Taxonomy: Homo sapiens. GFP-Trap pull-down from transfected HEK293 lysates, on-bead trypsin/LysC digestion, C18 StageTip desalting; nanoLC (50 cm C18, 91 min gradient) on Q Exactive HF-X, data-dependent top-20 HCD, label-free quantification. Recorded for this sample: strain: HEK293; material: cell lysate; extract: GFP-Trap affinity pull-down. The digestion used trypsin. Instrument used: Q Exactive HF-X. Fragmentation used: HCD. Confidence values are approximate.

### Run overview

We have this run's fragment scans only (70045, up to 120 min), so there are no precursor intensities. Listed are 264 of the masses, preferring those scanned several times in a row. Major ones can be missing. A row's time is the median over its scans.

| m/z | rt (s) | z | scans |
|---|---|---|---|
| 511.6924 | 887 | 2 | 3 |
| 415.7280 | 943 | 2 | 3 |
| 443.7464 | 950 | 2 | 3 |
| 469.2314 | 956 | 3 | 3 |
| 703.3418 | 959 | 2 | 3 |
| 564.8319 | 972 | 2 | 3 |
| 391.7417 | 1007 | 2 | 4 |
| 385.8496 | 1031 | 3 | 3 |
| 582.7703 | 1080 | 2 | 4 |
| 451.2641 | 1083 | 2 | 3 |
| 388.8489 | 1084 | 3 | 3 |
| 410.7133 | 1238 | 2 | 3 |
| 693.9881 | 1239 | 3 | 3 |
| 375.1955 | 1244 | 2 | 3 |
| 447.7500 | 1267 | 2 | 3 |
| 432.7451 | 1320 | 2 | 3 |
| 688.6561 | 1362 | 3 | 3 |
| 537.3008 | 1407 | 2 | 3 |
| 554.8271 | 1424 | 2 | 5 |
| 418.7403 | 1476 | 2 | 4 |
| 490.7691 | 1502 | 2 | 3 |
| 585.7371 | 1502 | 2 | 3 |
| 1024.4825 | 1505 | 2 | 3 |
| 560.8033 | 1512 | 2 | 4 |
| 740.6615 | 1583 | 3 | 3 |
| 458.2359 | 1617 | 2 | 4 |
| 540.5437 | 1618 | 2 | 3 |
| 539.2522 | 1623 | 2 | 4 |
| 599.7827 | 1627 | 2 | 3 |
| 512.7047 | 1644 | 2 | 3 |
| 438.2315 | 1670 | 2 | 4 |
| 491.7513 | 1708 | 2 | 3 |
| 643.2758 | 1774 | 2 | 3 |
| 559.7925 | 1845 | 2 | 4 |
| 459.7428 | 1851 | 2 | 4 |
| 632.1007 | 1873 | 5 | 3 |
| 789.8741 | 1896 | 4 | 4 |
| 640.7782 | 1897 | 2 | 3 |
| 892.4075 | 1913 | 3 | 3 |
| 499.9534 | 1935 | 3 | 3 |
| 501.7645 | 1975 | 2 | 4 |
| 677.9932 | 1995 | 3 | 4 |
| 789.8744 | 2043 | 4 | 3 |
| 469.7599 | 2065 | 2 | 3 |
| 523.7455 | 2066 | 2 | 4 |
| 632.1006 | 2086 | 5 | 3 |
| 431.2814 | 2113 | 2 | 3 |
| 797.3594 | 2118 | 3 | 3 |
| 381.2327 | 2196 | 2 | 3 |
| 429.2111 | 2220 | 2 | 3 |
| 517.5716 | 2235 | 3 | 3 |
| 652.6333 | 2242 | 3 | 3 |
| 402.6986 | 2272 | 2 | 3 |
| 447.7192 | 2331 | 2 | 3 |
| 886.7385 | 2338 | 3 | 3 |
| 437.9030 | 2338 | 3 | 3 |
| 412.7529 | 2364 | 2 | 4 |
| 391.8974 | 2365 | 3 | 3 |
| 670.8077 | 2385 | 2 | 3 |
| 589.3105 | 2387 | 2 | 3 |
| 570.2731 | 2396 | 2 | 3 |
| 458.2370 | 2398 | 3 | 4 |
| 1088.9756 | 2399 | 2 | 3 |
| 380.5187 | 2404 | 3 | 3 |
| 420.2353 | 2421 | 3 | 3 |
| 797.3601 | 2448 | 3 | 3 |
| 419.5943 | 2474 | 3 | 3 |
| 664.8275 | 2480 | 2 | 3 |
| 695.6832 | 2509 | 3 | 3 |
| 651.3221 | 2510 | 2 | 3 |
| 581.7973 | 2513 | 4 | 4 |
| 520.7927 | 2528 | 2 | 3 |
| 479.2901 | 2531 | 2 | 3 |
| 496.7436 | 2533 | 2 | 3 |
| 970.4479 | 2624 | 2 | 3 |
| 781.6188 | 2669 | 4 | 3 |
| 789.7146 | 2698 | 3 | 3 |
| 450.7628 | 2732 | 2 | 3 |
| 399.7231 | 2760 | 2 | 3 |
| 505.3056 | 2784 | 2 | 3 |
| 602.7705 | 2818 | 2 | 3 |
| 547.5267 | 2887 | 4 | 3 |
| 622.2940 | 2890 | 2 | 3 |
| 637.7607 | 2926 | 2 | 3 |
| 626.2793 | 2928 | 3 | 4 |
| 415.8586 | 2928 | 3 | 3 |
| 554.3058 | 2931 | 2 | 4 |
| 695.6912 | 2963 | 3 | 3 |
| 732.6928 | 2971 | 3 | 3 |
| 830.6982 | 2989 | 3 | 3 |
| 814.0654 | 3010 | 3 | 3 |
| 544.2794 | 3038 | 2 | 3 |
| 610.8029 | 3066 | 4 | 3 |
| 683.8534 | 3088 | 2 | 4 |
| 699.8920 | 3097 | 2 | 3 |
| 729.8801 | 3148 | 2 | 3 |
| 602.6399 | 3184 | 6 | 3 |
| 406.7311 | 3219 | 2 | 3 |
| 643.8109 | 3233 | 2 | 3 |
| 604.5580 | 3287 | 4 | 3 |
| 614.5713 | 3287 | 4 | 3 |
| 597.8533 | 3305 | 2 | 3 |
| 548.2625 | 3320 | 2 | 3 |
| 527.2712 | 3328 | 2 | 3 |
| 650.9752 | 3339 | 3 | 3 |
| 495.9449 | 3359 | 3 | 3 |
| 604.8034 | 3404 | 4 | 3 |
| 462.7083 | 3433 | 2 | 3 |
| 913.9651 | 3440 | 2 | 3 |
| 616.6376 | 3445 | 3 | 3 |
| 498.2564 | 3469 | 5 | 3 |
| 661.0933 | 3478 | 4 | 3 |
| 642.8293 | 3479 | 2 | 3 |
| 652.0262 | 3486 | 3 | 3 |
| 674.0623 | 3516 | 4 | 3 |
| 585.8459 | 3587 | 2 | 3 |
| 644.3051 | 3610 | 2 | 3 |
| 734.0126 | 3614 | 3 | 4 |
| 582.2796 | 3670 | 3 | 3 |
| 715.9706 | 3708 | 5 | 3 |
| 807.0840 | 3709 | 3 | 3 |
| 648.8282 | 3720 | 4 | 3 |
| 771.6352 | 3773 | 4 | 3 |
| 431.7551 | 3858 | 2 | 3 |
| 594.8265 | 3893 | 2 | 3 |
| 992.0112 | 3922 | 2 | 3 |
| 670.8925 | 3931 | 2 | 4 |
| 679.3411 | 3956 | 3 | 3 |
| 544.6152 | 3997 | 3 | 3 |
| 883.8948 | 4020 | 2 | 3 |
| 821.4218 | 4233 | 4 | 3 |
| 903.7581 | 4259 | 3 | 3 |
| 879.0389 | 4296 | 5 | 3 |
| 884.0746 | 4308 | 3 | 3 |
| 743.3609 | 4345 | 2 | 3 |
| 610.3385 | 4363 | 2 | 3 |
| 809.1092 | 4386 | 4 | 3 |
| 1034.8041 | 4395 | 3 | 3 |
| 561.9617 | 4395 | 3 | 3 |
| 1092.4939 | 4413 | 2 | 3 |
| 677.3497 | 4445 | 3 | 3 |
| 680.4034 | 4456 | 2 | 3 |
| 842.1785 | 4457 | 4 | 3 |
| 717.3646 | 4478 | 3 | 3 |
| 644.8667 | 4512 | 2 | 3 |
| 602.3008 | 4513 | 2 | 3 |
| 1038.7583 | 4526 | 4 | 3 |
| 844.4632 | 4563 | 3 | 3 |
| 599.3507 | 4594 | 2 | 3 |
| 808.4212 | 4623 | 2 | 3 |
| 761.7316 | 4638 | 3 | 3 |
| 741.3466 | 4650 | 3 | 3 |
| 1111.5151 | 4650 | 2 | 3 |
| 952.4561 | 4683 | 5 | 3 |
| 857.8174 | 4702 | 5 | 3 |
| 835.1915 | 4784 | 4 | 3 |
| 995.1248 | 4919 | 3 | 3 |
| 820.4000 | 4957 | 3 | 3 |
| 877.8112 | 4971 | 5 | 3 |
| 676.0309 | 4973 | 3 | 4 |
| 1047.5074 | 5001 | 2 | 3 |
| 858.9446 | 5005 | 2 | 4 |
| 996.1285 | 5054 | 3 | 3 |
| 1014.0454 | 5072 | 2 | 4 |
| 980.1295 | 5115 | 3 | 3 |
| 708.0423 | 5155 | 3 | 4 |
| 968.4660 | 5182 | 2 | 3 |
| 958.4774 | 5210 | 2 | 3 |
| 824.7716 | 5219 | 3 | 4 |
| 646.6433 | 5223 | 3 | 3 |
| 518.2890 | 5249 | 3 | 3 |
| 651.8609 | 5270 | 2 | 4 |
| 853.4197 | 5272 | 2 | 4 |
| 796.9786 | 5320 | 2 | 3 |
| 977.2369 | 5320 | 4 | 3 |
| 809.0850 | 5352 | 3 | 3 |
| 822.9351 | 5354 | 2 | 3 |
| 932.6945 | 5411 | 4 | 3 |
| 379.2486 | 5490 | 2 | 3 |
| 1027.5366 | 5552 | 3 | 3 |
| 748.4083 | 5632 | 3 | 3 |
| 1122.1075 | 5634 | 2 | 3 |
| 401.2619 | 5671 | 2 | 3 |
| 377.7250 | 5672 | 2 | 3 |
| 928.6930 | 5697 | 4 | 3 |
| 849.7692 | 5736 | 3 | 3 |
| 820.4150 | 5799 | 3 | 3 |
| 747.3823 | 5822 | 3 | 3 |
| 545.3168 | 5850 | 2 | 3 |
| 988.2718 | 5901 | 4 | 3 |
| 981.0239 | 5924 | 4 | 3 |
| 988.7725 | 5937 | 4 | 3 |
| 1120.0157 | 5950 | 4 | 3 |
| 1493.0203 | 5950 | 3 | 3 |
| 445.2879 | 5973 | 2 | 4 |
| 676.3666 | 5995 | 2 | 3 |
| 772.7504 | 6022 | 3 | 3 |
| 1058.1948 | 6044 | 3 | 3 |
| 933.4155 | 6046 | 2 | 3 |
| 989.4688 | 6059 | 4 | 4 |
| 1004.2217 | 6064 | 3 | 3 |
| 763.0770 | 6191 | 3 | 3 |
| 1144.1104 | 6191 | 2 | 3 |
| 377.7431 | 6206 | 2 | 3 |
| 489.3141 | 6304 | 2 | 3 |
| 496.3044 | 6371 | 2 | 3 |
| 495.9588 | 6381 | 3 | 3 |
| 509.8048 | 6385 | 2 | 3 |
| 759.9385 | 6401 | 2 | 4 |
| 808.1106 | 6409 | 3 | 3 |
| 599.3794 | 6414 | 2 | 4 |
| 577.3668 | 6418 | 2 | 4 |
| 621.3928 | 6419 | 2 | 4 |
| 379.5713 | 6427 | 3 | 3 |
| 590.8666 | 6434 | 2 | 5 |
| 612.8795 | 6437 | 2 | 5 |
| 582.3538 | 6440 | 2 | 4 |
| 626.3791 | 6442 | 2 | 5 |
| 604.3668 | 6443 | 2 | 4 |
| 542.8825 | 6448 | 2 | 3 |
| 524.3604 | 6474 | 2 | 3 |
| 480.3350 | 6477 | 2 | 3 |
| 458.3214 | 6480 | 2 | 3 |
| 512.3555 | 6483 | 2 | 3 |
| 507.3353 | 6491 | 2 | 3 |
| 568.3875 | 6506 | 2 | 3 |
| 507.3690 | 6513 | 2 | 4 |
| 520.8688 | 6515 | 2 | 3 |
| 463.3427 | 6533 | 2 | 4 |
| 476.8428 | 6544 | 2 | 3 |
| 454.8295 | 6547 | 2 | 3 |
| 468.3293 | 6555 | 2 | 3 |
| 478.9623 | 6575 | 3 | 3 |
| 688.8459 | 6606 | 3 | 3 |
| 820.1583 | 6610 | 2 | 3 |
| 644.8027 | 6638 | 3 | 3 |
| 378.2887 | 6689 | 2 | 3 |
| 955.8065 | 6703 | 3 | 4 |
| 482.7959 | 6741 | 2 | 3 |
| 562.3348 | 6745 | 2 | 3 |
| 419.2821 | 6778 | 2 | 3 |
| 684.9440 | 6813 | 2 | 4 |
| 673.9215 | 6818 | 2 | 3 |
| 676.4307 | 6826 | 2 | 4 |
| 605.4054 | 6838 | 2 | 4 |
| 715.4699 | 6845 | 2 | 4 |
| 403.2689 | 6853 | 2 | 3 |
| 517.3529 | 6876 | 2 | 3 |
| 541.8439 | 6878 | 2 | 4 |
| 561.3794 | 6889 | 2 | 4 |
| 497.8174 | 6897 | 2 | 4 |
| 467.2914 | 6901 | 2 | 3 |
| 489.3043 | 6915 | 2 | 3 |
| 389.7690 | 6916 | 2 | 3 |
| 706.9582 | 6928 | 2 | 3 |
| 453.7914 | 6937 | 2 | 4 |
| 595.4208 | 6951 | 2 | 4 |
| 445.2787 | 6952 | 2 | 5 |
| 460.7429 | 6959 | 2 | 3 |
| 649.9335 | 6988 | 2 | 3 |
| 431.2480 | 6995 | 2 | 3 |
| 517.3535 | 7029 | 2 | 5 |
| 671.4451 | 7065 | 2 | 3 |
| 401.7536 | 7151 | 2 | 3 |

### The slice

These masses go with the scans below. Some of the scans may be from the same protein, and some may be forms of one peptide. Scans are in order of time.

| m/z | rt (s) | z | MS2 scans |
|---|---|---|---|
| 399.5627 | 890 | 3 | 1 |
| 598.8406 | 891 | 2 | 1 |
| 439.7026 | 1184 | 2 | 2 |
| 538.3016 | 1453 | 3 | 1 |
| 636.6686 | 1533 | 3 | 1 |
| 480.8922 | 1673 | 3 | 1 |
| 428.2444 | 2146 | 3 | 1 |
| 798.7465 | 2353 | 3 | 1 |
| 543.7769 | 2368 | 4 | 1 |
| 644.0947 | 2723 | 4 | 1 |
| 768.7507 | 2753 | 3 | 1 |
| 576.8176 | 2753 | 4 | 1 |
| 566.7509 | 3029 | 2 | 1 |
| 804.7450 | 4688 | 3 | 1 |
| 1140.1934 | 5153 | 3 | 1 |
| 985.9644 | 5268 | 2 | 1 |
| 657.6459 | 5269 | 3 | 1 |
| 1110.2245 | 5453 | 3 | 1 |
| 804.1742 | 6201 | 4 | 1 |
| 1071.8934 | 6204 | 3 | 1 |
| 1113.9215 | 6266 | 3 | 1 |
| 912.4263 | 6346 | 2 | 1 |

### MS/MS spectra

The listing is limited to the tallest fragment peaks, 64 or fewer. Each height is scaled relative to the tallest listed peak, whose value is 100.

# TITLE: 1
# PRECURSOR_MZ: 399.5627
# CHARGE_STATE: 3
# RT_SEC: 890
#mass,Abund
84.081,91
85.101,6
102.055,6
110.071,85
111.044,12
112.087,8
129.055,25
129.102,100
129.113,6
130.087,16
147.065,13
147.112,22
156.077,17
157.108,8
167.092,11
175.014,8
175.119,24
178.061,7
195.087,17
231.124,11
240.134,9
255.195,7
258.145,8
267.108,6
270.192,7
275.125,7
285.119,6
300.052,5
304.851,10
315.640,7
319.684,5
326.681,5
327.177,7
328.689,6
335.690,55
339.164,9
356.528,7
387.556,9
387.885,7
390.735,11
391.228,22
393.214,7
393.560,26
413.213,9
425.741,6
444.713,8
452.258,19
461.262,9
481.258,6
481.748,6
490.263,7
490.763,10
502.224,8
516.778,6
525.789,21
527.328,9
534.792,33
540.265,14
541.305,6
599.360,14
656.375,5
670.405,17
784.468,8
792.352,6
Plausible peptides:
1. KASRILDHEK (prob. 0.90)
Explained peaks:
147.112,y1
413.213,y3
534.792,y9^2
784.468,b7
461.262,b8^2
525.789,b9^2
129.102,y1-H2O
130.087,y1-NH3
258.145,y2-H2O
490.263,y8-H2O^2
490.763,y8-NH3^2
452.258,b8-H2O^2
516.778,b9-H2O^2
393.560,precursor-H2O^3
84.081,imm K-NH3
102.055,imm E
110.071,imm H
112.087,imm R-NH3
129.113,imm R

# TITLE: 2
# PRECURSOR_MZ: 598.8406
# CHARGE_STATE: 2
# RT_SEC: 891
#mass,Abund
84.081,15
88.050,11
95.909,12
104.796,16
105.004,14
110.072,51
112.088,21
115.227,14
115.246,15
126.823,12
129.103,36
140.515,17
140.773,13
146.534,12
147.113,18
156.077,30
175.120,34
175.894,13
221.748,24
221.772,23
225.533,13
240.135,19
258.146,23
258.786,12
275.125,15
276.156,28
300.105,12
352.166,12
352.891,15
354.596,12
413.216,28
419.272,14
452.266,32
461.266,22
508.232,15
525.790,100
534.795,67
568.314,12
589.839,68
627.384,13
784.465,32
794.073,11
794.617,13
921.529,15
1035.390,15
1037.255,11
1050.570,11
Same neutral mass as scan 1, at another charge and at about the same time. Recurring here: that scan's b7, b8^2, b9^2, y1, y3 and y9^2.
Plausible peptides:
1. KASRILDHEK (prob. 0.90)
Explained peaks:
147.113,y1
276.156,y2
413.216,y3
534.795,y9^2
784.465,b7
921.529,b8
461.266,b8^2
1050.570,b9
525.790,b9^2
129.103,y1-H2O
258.146,y2-H2O
452.266,b8-H2O^2
589.839,precursor-H2O^2
84.081,imm K-NH3
110.072,imm H
112.088,imm R-NH3

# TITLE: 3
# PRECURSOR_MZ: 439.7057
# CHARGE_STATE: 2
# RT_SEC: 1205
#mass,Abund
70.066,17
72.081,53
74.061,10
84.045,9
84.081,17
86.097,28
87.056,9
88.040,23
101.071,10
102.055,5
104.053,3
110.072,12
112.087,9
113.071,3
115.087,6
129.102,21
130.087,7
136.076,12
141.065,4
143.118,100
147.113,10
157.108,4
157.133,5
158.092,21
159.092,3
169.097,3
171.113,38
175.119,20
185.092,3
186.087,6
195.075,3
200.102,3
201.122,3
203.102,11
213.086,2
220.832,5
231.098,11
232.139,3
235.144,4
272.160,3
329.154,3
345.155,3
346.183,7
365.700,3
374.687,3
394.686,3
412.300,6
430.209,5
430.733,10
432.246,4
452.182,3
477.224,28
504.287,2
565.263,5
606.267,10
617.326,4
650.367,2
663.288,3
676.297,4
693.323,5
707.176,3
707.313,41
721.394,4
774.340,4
Plausible peptides:
1. NAQLDCSK (prob. 0.90)
Explained peaks:
147.113,y1
452.182,y4
565.263,y5
693.323,y6
186.087,b2
129.102,y1-H2O
130.087,y1-NH3
676.297,y6-NH3
87.056,a1
158.092,a2
84.045,imm Q-NH3
84.081,imm K-NH3
86.097,imm L/I
88.040,imm D
101.071,imm Q
Another precursor seems to contribute: AVTEMNGR (2+), giving b2 171.113, y1 175.119, y2 232.139, b3 272.160, y3 346.183, y4 477.224, y5 606.267, y6 707.313

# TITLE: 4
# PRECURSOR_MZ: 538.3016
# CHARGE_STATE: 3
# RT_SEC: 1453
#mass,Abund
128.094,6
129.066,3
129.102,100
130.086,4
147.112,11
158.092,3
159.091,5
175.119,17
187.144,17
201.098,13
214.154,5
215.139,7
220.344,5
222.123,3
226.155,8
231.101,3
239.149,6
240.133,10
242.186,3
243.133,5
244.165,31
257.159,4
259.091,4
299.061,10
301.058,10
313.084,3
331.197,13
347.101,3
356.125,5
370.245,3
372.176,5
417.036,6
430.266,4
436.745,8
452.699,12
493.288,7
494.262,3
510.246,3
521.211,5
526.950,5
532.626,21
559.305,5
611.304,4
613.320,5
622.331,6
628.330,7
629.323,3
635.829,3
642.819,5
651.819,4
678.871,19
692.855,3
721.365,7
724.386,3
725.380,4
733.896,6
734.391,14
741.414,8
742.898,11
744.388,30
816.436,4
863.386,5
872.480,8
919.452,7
Plausible peptides:
1. KQIEELKGQEVSPK (prob. 0.99)
Explained peaks:
147.112,y1
244.165,y2
331.197,y3
430.266,y4
559.305,y5
744.388,y7
872.480,y8
436.745,y8^2
493.288,y9^2
622.331,y11^2
678.871,y12^2
742.898,y13^2
257.159,b2
370.245,b3
628.330,b5
741.414,b6
733.896,b13^2
129.102,y1-H2O
130.086,y1-NH3
226.155,y2-H2O
613.320,y11-H2O^2
734.391,y13-NH3^2
239.149,b2-H2O
240.133,b2-NH3
611.304,b5-NH3
724.386,b6-NH3
725.380,b13-NH3^2
532.626,precursor-NH3^3
215.139,internal-IE-CO
242.186,internal-LK
243.133,internal-IE
259.091,internal-EE
372.176,internal-IEE

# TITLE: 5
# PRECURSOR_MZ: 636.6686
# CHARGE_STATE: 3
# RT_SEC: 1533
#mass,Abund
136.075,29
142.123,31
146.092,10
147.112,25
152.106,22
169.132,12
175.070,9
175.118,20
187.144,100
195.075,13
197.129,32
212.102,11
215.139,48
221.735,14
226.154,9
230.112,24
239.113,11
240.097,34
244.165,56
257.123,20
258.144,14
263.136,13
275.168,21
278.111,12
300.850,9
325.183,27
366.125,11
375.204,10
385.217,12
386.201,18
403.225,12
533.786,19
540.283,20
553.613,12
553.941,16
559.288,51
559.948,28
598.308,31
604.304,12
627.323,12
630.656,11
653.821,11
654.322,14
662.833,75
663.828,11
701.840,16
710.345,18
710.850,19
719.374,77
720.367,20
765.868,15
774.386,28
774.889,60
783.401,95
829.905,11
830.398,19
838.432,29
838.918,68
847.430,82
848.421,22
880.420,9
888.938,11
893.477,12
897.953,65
Plausible peptides:
1. LTQQLEEERIQHQQK (prob. 0.99)
Explained peaks:
147.112,y1
275.168,y2
403.225,y3
540.283,y4
533.786,y8^2
598.308,y9^2
662.833,y10^2
719.374,y11^2
783.401,y12^2
847.430,y13^2
897.953,y14^2
215.139,b2
258.144,y2-NH3
385.217,y3-H2O
386.201,y3-NH3
653.821,y10-H2O^2
654.322,y10-NH3^2
710.850,y11-NH3^2
774.386,y12-H2O^2
774.889,y12-NH3^2
838.432,y13-H2O^2
838.918,y13-NH3^2
888.938,y14-H2O^2
197.129,b2-H2O
325.183,b3-H2O
187.144,a2
630.656,precursor-H2O^3
212.102,internal-TQ-H2O
230.112,internal-TQ
257.123,internal-QQ

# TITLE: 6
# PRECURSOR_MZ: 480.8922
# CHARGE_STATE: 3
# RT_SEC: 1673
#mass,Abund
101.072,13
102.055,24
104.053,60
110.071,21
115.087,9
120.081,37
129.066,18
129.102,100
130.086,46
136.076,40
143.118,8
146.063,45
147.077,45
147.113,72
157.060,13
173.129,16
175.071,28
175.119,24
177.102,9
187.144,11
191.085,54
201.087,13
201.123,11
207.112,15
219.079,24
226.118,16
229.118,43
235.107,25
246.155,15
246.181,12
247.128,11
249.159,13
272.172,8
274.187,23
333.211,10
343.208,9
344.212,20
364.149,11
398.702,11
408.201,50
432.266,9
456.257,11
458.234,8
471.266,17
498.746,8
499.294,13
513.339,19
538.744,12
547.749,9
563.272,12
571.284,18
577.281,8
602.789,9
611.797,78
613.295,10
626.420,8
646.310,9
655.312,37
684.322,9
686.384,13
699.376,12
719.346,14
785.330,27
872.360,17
Plausible peptides:
1. MSPEDRAKCFEK (prob. 0.90)
Explained peaks:
147.113,y1
498.746,y8^2
563.272,y9^2
611.797,y10^2
408.201,y10^3
655.312,y11^2
219.079,b2
129.102,y1-H2O
130.086,y1-NH3
602.789,y10-H2O^2
646.310,y11-H2O^2
191.085,a2
471.266,internal-DRAK
102.055,imm E
104.053,imm M
120.081,imm F
Another precursor seems to contribute: RAVEDKNIGPLVK (3+), giving y2 246.181, b4 456.257, y5 513.339, b5 571.284, y6 626.420, b6 699.376

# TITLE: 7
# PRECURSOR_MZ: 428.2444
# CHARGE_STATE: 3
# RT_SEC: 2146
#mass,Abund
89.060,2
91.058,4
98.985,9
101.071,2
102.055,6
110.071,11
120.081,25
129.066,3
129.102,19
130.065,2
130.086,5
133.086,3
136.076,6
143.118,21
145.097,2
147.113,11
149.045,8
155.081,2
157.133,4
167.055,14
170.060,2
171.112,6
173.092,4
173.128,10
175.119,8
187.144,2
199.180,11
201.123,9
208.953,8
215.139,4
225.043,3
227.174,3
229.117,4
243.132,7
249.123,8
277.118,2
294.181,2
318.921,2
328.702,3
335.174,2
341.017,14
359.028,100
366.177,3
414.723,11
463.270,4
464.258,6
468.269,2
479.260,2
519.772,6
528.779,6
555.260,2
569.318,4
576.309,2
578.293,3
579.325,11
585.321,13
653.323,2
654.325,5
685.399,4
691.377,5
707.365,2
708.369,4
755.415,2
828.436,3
Plausible peptides:
1. ILEVHIDKGMK (prob. 0.99)
Explained peaks:
147.113,y1
335.174,y3
463.270,y4
578.293,y5
691.377,y6
828.436,y7
414.723,y7^2
464.258,y8^2
528.779,y9^2
585.321,y10^2
227.174,b2
129.102,y1-H2O
130.086,y1-NH3
519.772,y9-H2O^2
576.309,y10-H2O^2
199.180,a2
366.177,internal-EVH
479.260,internal-LEVH
102.055,imm E
110.071,imm H

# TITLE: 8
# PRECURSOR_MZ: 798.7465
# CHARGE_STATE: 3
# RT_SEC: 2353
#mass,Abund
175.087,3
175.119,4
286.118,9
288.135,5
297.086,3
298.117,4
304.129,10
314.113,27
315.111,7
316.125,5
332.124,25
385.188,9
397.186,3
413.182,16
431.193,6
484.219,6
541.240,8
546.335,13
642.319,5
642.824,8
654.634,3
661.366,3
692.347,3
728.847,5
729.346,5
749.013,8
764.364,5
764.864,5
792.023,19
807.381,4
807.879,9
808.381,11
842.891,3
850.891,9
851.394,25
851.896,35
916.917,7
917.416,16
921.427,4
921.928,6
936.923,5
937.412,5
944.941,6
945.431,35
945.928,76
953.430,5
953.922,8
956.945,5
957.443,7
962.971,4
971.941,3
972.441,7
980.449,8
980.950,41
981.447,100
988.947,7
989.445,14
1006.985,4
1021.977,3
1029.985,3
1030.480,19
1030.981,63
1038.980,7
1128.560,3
Plausible peptides:
1. LGLSVFTHHRVESGGPGTSAASAR (prob. 0.60)
Explained peaks:
175.119,y1
962.971,y19^2

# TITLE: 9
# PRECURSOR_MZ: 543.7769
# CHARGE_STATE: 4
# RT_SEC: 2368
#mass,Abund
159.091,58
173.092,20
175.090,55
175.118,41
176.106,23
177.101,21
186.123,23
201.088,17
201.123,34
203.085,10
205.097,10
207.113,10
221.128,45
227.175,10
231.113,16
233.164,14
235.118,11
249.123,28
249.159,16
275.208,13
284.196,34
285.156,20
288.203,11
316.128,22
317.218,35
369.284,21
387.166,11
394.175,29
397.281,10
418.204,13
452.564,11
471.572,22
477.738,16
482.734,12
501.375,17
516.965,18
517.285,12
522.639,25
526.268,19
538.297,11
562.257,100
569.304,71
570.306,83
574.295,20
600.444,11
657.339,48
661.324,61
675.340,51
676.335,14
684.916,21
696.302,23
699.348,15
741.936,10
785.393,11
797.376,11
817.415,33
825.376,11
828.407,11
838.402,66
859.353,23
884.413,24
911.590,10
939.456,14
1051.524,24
Plausible peptides:
1. AMGKEDFTKIPHGVSGVQDR (prob. 0.99)
Explained peaks:
175.118,y1
418.204,y3
574.295,y5
661.324,y6
817.415,y8
477.738,y9^2
1051.524,y10
526.268,y10^2
657.339,y18^3
203.085,b2
452.564,b12^3
471.572,b13^3
828.407,b16^2
175.090,a2
285.156,internal-GVQ

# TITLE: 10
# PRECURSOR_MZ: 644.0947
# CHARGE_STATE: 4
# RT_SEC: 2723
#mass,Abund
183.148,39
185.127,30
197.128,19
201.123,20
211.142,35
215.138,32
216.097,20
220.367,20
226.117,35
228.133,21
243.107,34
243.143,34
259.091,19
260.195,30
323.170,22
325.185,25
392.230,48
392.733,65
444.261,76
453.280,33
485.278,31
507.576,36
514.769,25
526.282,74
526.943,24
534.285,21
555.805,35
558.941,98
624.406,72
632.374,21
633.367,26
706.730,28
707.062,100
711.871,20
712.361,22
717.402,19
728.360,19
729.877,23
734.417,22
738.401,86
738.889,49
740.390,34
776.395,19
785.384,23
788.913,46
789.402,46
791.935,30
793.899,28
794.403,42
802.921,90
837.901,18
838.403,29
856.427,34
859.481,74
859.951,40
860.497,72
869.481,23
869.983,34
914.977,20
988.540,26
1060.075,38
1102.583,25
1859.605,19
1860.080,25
Plausible peptides:
1. VKELEEQLENETLHKEIHNLK (prob. 0.60)
Explained peaks:
260.195,y2
738.401,y12^2
802.921,y13^2
859.481,y14^2
856.427,b7
729.877,y12-NH3^2
794.403,y13-NH3^2
914.977,y15-NH3^2
211.142,b2-NH3
453.280,b4-NH3
838.403,b14-NH3^2

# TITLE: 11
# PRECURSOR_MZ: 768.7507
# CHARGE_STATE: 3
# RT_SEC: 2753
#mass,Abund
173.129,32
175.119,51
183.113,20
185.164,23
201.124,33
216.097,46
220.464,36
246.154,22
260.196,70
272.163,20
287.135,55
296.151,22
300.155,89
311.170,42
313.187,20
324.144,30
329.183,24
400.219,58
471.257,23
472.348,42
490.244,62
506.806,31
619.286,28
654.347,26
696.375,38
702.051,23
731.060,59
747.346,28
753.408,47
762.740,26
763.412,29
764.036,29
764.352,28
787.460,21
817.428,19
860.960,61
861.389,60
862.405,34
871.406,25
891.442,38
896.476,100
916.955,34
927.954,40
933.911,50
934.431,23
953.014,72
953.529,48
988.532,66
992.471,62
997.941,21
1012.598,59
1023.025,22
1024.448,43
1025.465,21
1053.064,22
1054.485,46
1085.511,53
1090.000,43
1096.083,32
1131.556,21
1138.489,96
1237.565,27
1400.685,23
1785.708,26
Plausible peptides:
1. ISQALASKENSYPKEADIVIK (prob. 0.99)
Explained peaks:
260.196,y2
472.348,y4
787.460,y7
1012.598,y9
506.806,y9^2
860.960,y15^2
896.476,y16^2
953.014,y17^2
988.532,y18^2
702.051,y19^3
1096.083,y20^2
731.060,y20^3
201.124,b2
329.183,b3
400.219,b4
916.955,b17^2
1023.025,b19^2
183.113,b2-H2O
311.170,b3-H2O
654.347,b7-NH3
173.129,a2
762.740,precursor-H2O^3
287.135,internal-SQA
300.155,internal-ADI
313.187,internal-QAL

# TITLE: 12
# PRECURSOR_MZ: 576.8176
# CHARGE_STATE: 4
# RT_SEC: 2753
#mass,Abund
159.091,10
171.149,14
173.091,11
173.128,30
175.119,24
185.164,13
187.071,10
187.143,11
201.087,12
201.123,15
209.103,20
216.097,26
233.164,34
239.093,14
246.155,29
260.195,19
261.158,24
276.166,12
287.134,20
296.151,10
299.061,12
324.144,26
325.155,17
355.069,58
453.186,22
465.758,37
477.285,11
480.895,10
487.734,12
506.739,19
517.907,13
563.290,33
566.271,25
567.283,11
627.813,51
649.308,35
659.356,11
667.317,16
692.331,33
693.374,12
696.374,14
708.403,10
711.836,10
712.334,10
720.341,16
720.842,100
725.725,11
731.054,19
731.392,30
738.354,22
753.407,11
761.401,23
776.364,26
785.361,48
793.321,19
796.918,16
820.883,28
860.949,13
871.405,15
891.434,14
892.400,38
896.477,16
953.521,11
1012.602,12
Same neutral mass as scan 11, in a different charge state and at about the same time. The peaks in common include scan 11's b2, y2, y9, y15^2, y16^2 and y20^3.
Plausible peptides:
1. ISQALASKENSYPKEADIVIK (prob. 0.90)
Explained peaks:
260.195,y2
1012.602,y9
753.407,y13^2
860.949,y15^2
896.477,y16^2
659.356,y18^3
731.054,y20^3
201.123,b2
173.128,a2
731.392,y20^3+i
Another precursor seems to contribute: HWELTAEGEEIAREGSHEAR (4+), giving y1 175.119, y2 246.155, b2 324.144, b3 453.186, b4 566.271, b5 667.317, b6 738.354

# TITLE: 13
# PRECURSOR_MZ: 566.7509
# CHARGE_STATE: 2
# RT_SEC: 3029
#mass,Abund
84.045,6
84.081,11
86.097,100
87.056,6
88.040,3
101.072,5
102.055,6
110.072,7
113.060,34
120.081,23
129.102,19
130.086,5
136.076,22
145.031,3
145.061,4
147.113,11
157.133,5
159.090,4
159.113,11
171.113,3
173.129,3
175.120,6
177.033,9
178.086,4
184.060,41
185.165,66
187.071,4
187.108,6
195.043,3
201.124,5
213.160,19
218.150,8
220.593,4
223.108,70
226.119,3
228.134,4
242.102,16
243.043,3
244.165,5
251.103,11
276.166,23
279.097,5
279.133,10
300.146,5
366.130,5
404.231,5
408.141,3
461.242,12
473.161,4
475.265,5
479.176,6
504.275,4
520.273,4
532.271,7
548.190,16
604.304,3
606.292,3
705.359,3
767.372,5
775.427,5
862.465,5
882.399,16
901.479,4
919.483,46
Plausible peptides:
1. SYDYEAWAK (prob. 0.99)
Explained peaks:
147.113,y1
218.150,y2
404.231,y3
475.265,y4
604.304,y5
767.372,y6
882.399,y7
251.103,b2
366.130,b3
129.102,y1-H2O
130.086,y1-NH3
201.124,y2-NH3
223.108,a2
408.141,internal-DYE
479.176,internal-DYEA
84.045,imm E-H2O
84.081,imm K-NH3
88.040,imm D
102.055,imm E
136.076,imm Y
159.090,imm W

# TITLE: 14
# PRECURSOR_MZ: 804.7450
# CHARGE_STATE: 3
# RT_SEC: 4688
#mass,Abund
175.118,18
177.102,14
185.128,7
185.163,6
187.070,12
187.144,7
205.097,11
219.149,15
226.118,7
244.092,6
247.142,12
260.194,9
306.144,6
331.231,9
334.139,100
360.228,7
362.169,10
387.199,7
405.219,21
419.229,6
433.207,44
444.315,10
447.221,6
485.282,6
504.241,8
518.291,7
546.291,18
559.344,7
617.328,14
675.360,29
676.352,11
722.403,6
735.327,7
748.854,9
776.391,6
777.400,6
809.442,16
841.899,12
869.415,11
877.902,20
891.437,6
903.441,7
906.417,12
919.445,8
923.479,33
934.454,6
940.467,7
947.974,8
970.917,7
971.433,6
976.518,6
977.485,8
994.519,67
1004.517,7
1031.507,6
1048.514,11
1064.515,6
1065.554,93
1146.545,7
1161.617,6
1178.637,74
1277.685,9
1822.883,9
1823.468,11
Plausible peptides:
1. GFEALIEREWLQAGHPFQQR (prob. 0.90)
Explained peaks:
175.118,y1
675.360,y5
940.467,y8
891.437,y14^2
947.974,y15^2
1004.517,y16^2
205.097,b2
334.139,b3
177.102,a2
306.144,a3

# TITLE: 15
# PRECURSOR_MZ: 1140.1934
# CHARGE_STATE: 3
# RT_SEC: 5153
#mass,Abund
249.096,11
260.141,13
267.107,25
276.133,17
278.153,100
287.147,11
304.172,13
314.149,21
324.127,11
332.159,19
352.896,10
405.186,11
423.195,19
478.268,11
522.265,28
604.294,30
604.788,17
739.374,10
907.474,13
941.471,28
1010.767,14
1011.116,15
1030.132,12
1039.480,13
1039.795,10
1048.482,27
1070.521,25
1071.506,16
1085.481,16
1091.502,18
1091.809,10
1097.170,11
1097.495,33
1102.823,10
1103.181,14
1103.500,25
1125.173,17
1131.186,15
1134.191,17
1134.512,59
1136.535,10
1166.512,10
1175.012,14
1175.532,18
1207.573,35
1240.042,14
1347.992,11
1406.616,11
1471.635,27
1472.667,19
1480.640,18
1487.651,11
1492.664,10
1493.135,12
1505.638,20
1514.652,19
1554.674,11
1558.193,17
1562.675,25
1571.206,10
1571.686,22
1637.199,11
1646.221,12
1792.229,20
Plausible peptides:
1. FRCPE(-h2o)ALFQPSFLGM(ox)ESCGIHETTFNSIMK (prob. 0.10)
2. FRCPEALFQPSFLGM(ox)E(-h2o)SCGIHETTFNSIMK (prob. 0.10)
3. FRCPEALFQPS(-h2o)FLGM(ox)ESCGIHETTFNSIMK (prob. 0.10)
4. FRCPEALFQPSFLGM(ox)ES(-h2o)CGIHETTFNSIMK (prob. 0.10)
Positional isomers that this scan does not fully resolve.
Explained peaks, taking the likeliest candidate:
278.153,y2
478.268,y4
739.374,y6
941.471,y8
1070.521,y9
1207.573,y10
604.294,y10^2
1558.193,y28^2
304.172,b2
1175.012,b21^2
1514.652,b27^2
1571.206,b28^2
260.141,y2-H2O
287.147,b2-NH3
1097.495,b20-H2O^2
1166.512,b21-NH3^2
1505.638,b27-H2O^2
1562.675,b28-NH3^2
1134.191,precursor-H2O^3
1134.512,precursor-NH3^3
314.149,internal-PSF-H2O
332.159,internal-PSF

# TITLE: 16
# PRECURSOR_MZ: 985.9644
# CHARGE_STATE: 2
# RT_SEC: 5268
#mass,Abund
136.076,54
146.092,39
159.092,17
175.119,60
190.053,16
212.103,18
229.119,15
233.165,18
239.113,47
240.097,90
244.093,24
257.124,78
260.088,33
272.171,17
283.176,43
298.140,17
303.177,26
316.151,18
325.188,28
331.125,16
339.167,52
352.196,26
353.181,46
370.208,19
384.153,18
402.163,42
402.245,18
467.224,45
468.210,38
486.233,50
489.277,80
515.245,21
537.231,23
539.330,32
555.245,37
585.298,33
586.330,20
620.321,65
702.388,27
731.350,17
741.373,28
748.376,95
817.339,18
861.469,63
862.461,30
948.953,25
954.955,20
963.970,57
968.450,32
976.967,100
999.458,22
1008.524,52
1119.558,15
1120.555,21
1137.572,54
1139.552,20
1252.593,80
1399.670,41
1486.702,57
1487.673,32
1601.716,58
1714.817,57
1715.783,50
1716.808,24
Plausible peptides:
1. QQLDSFDEFIQMSVQR (prob. 0.99)
Explained peaks:
175.119,y1
303.177,y2
402.245,y3
489.277,y4
620.321,y5
748.376,y6
861.469,y7
1008.524,y8
1137.572,y9
1252.593,y10
1399.670,y11
1486.702,y12
1601.716,y13
1714.817,y14
257.124,b2
370.208,b3
731.350,y6-NH3
1119.558,y9-H2O
1120.555,y9-NH3
239.113,b2-H2O
240.097,b2-NH3
352.196,b3-H2O
353.181,b3-NH3
467.224,b4-H2O
468.210,b4-NH3
555.245,b5-NH3
817.339,b7-NH3
976.967,precursor-H2O^2
229.119,internal-LD
298.140,internal-LDS-H2O
316.151,internal-LDS

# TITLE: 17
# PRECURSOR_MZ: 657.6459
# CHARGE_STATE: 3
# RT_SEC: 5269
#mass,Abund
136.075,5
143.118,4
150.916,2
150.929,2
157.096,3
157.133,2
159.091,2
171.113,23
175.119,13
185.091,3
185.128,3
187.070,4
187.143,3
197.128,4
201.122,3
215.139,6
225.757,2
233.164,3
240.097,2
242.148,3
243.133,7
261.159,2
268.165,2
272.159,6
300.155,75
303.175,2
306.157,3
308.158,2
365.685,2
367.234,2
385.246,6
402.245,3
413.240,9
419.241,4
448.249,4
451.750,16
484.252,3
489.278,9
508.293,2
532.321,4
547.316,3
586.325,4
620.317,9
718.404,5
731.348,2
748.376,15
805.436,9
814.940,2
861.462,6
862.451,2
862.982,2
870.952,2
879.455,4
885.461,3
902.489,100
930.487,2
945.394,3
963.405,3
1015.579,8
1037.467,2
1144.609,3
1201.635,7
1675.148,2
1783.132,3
Same neutral mass as scan 16, at another charge and at about the same time. Recurring here: that scan's y1, y2, y3, y4, y5, y6 and y7.
Plausible peptides:
1. QQLDSFDEFIQMSVQR (prob. 0.99)
Explained peaks:
175.119,y1
303.175,y2
402.245,y3
489.278,y4
620.317,y5
748.376,y6
861.462,y7
963.405,b8
731.348,y6-NH3
365.685,y6-H2O^2
240.097,b2-NH3
945.394,b8-H2O

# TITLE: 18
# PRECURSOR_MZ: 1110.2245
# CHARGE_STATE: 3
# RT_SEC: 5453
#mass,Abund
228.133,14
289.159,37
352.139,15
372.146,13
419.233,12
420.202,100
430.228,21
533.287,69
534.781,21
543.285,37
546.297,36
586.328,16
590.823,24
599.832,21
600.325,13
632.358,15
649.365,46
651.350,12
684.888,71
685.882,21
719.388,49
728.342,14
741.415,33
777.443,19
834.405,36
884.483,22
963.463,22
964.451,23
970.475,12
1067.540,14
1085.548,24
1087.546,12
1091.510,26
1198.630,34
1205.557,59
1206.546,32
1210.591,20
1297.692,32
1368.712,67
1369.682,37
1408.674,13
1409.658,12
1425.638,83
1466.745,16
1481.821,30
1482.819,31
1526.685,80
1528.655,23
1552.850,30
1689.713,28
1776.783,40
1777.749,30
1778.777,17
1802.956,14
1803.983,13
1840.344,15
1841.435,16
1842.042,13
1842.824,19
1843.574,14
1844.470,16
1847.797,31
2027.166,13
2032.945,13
Plausible peptides:
1. FRELPAGINSIVAIASYTGYNQEDSVIMNR (prob. 0.99)
Explained peaks:
289.159,y2
420.202,y3
533.287,y4
632.358,y5
719.388,y6
834.405,y7
963.463,y8
1091.510,y9
1205.557,y10
1425.638,y12
1526.685,y13
1776.783,y15
1847.797,y16
546.297,b4
884.483,b8
543.285,b10^2
599.832,b11^2
649.365,b12^2
684.888,b13^2
1481.821,b14
741.415,b14^2
1802.956,b17
534.781,b10-NH3^2
590.823,b11-H2O^2
228.133,internal-IN
1482.819,b14+i

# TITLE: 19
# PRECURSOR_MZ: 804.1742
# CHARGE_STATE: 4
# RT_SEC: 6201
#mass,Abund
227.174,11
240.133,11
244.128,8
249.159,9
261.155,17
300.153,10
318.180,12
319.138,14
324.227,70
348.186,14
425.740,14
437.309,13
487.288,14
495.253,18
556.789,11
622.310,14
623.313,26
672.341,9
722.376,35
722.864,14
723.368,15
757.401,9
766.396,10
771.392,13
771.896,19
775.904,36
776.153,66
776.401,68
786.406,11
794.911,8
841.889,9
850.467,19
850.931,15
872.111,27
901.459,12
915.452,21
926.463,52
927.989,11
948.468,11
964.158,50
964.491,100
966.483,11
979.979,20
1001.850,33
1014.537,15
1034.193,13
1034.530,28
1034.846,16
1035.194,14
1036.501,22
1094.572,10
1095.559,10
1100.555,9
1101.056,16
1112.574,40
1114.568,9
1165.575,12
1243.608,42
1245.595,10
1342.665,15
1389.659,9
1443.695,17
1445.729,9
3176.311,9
Plausible peptides:
1. IPILYGEVEKLEESAVTVMFDKVQFSNK (prob. 0.99)
Explained peaks:
261.155,y2
348.186,y3
495.253,y4
623.313,y5
722.376,y6
850.467,y7
425.740,y7^2
1112.574,y9
556.789,y9^2
1243.608,y10
622.310,y10^2
1342.665,y11
1443.695,y12
771.896,y13^2
850.931,y15^2
915.452,y16^2
979.979,y17^2
1036.501,y18^2
1100.555,y19^2
872.111,y23^3
926.463,y24^3
1445.729,y25^2
964.158,y25^3
723.368,y25^4
1001.850,y26^3
1034.193,y27^3
775.904,y27^4
324.227,b3
437.309,b4
1014.537,b9
757.401,b13^2
244.128,y2-NH3
948.468,y8-NH3
1094.572,y9-H2O
1095.559,y9-NH3
927.989,b17-NH3^2
227.174,internal-IL
487.288,internal-PILY
776.153,y27^4+i
776.401,y27^4+2i
964.491,y25^3+i
1034.530,y27^3+i
1101.056,y19^2+i

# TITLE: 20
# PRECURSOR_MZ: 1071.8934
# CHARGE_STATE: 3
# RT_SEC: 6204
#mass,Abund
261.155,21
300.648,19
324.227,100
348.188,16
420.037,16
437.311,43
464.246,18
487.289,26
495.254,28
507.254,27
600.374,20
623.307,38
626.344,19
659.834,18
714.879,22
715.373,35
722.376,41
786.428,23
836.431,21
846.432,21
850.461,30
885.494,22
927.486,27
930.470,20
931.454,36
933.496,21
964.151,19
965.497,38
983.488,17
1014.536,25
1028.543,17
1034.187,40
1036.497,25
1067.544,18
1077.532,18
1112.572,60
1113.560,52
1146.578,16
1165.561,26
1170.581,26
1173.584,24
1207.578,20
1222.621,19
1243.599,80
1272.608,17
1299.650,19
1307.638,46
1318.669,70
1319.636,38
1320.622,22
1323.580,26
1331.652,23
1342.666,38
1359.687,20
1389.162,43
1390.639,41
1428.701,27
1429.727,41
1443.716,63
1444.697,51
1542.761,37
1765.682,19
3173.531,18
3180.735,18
Same neutral mass as scan 19, in a different charge state and at about the same time. Recurring here: scan 19's y7, y9, y10, y11, y12, y18^2, y25^3 and y27^3.
Plausible peptides:
1. IPILYGEVEKLEESAVTVMFDKVQFSNK (prob. 0.99)
Explained peaks:
261.155,y2
348.188,y3
495.254,y4
623.307,y5
722.376,y6
850.461,y7
965.497,y8
1112.572,y9
1243.599,y10
1342.666,y11
1443.716,y12
1542.761,y13
1036.497,y18^2
1307.638,y23^2
1389.162,y24^2
964.151,y25^3
1034.187,y27^3
324.227,b3
437.311,b4
600.374,b5
786.428,b7
885.494,b8
1014.536,b9
836.431,b15^2
927.486,b17-H2O^2
1173.584,b21-H2O^2
487.289,internal-PILY

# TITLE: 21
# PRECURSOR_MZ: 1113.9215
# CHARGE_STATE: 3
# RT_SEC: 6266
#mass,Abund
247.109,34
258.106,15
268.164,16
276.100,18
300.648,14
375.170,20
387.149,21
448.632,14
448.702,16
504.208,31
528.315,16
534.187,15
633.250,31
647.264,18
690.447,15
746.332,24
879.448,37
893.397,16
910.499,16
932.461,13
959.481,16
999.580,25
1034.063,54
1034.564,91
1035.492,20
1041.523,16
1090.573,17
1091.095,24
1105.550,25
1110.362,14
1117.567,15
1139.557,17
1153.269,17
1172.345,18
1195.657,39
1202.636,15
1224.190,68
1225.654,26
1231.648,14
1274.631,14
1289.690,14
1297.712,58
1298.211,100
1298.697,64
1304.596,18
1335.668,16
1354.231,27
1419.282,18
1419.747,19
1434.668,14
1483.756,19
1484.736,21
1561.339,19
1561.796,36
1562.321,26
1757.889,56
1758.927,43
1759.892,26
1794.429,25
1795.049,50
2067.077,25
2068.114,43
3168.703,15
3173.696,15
Plausible peptides:
1. VM(ox)QEEIFGPILPIVPVKNVDEAINFINER (prob. 0.90)
Explained peaks:
1105.550,y9
1561.796,y13
1757.889,y15
879.448,y15^2
2067.077,y18
1034.063,y18^2
1195.657,y21^2
1224.190,y22^2
1297.712,y23^2
1354.231,y24^2
247.109,b2
375.170,b3
504.208,b4
633.250,b5
746.332,b6
893.397,b7
1483.756,b13
959.481,y8-NH3
268.164,internal-GPI
387.149,internal-QEE
1034.564,y18^2+i
1298.211,y23^2+i

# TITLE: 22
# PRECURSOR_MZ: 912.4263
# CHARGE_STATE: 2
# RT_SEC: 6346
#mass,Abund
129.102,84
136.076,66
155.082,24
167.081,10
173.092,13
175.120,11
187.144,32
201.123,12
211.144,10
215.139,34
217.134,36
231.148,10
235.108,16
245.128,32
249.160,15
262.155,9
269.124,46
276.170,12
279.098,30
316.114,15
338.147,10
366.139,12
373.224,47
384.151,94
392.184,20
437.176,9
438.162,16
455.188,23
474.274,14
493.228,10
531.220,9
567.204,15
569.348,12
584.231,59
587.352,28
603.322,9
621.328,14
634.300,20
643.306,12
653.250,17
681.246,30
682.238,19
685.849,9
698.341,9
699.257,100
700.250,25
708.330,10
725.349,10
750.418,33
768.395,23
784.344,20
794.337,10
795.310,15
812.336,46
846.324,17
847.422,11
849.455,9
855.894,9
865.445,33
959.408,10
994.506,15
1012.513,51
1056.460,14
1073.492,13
Plausible peptides:
1. KTHSGEKPYECTRCGK (prob. 0.60)
Explained peaks:
959.408,y8
1056.460,y9
768.395,b7
865.445,b8
129.102,y1-H2O
136.076,imm Y

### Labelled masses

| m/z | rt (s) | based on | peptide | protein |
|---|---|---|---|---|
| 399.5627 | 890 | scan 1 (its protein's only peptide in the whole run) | KASRILDHEK | ZNF704 (rests on one peptide) |
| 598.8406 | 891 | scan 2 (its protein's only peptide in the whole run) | KASRILDHEK | ZNF704 (rests on one peptide) |
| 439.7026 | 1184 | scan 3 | NAQLDCSK | MAT2B |
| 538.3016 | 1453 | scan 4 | KQIEELKGQEVSPK | UCHL1 |
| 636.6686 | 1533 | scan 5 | LTQQLEEERIQHQQK | SHTN1 |
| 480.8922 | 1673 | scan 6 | MSPEDRAKCFEK | UCHL1 |
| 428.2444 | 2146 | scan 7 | ILEVHIDKGMK | DNAJA1 |
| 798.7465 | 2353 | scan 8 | LGLSVFTHHRVESGGPGTSAASAR (uncertain) | MMTAG2, if the peptide is right |
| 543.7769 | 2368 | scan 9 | AMGKEDFTKIPHGVSGVQDR | DPYSL5 |
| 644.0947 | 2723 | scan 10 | VKELEEQLENETLHKEIHNLK (uncertain) | SHTN1, if the peptide is right |
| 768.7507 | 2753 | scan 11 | ISQALASKENSYPKEADIVIK | RPAP3 |
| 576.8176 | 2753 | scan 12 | ISQALASKENSYPKEADIVIK | RPAP3 |
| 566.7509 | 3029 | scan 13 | SYDYEAWAK | RPAP3 |
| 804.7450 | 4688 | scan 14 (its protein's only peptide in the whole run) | GFEALIEREWLQAGHPFQQR | MTMR9 (rests on one peptide) |
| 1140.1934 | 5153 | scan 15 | FRCPE(-h2o)ALFQPSFLGM(ox)ESCGIHETTFNSIMK (only a guess) | ACTG1 (or a close relative), if the peptide is right |
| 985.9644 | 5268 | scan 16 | QQLDSFDEFIQMSVQR | POLR2B |
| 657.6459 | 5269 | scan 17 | QQLDSFDEFIQMSVQR | POLR2B |
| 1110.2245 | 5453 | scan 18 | FRELPAGINSIVAIASYTGYNQEDSVIMNR | POLR2B |
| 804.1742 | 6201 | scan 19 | IPILYGEVEKLEESAVTVMFDKVQFSNK | MAT2B |
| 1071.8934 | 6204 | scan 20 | IPILYGEVEKLEESAVTVMFDKVQFSNK | MAT2B |
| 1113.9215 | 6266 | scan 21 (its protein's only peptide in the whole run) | VM(ox)QEEIFGPILPIVPVKNVDEAINFINER | ALDH3A2 (rests on one peptide) |
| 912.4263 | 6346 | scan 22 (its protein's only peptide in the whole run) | KTHSGEKPYECTRCGK (uncertain) | ZNF101, if the peptide is right (rests on one peptide) |

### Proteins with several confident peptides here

- Scans 3, 19 and 20: 2 peptides of Methionine adenosyltransferase 2 subunit beta (MAT2B, Q9NZL9). These scans cover residues 182-209 and 292-299 of its 334 residues.
- Scans 4 and 6: 2 peptides of Ubiquitin carboxyl-terminal hydrolase isozyme L1 (UCHL1, P09936). These scans cover residues 65-78 and 124-135 of its 223 residues.
- Scans 11, 12 and 13: 2 peptides of RNA polymerase II-associated protein 3 (RPAP3, Q9H6T3). These scans cover residues 87-95 and 244-264 of its 665 residues.
- Scans 16, 17 and 18: 2 peptides of DNA-directed RNA polymerase II subunit RPB2 (POLR2B, P30876). These scans cover residues 42-57 and 769-798 of its 1174 residues.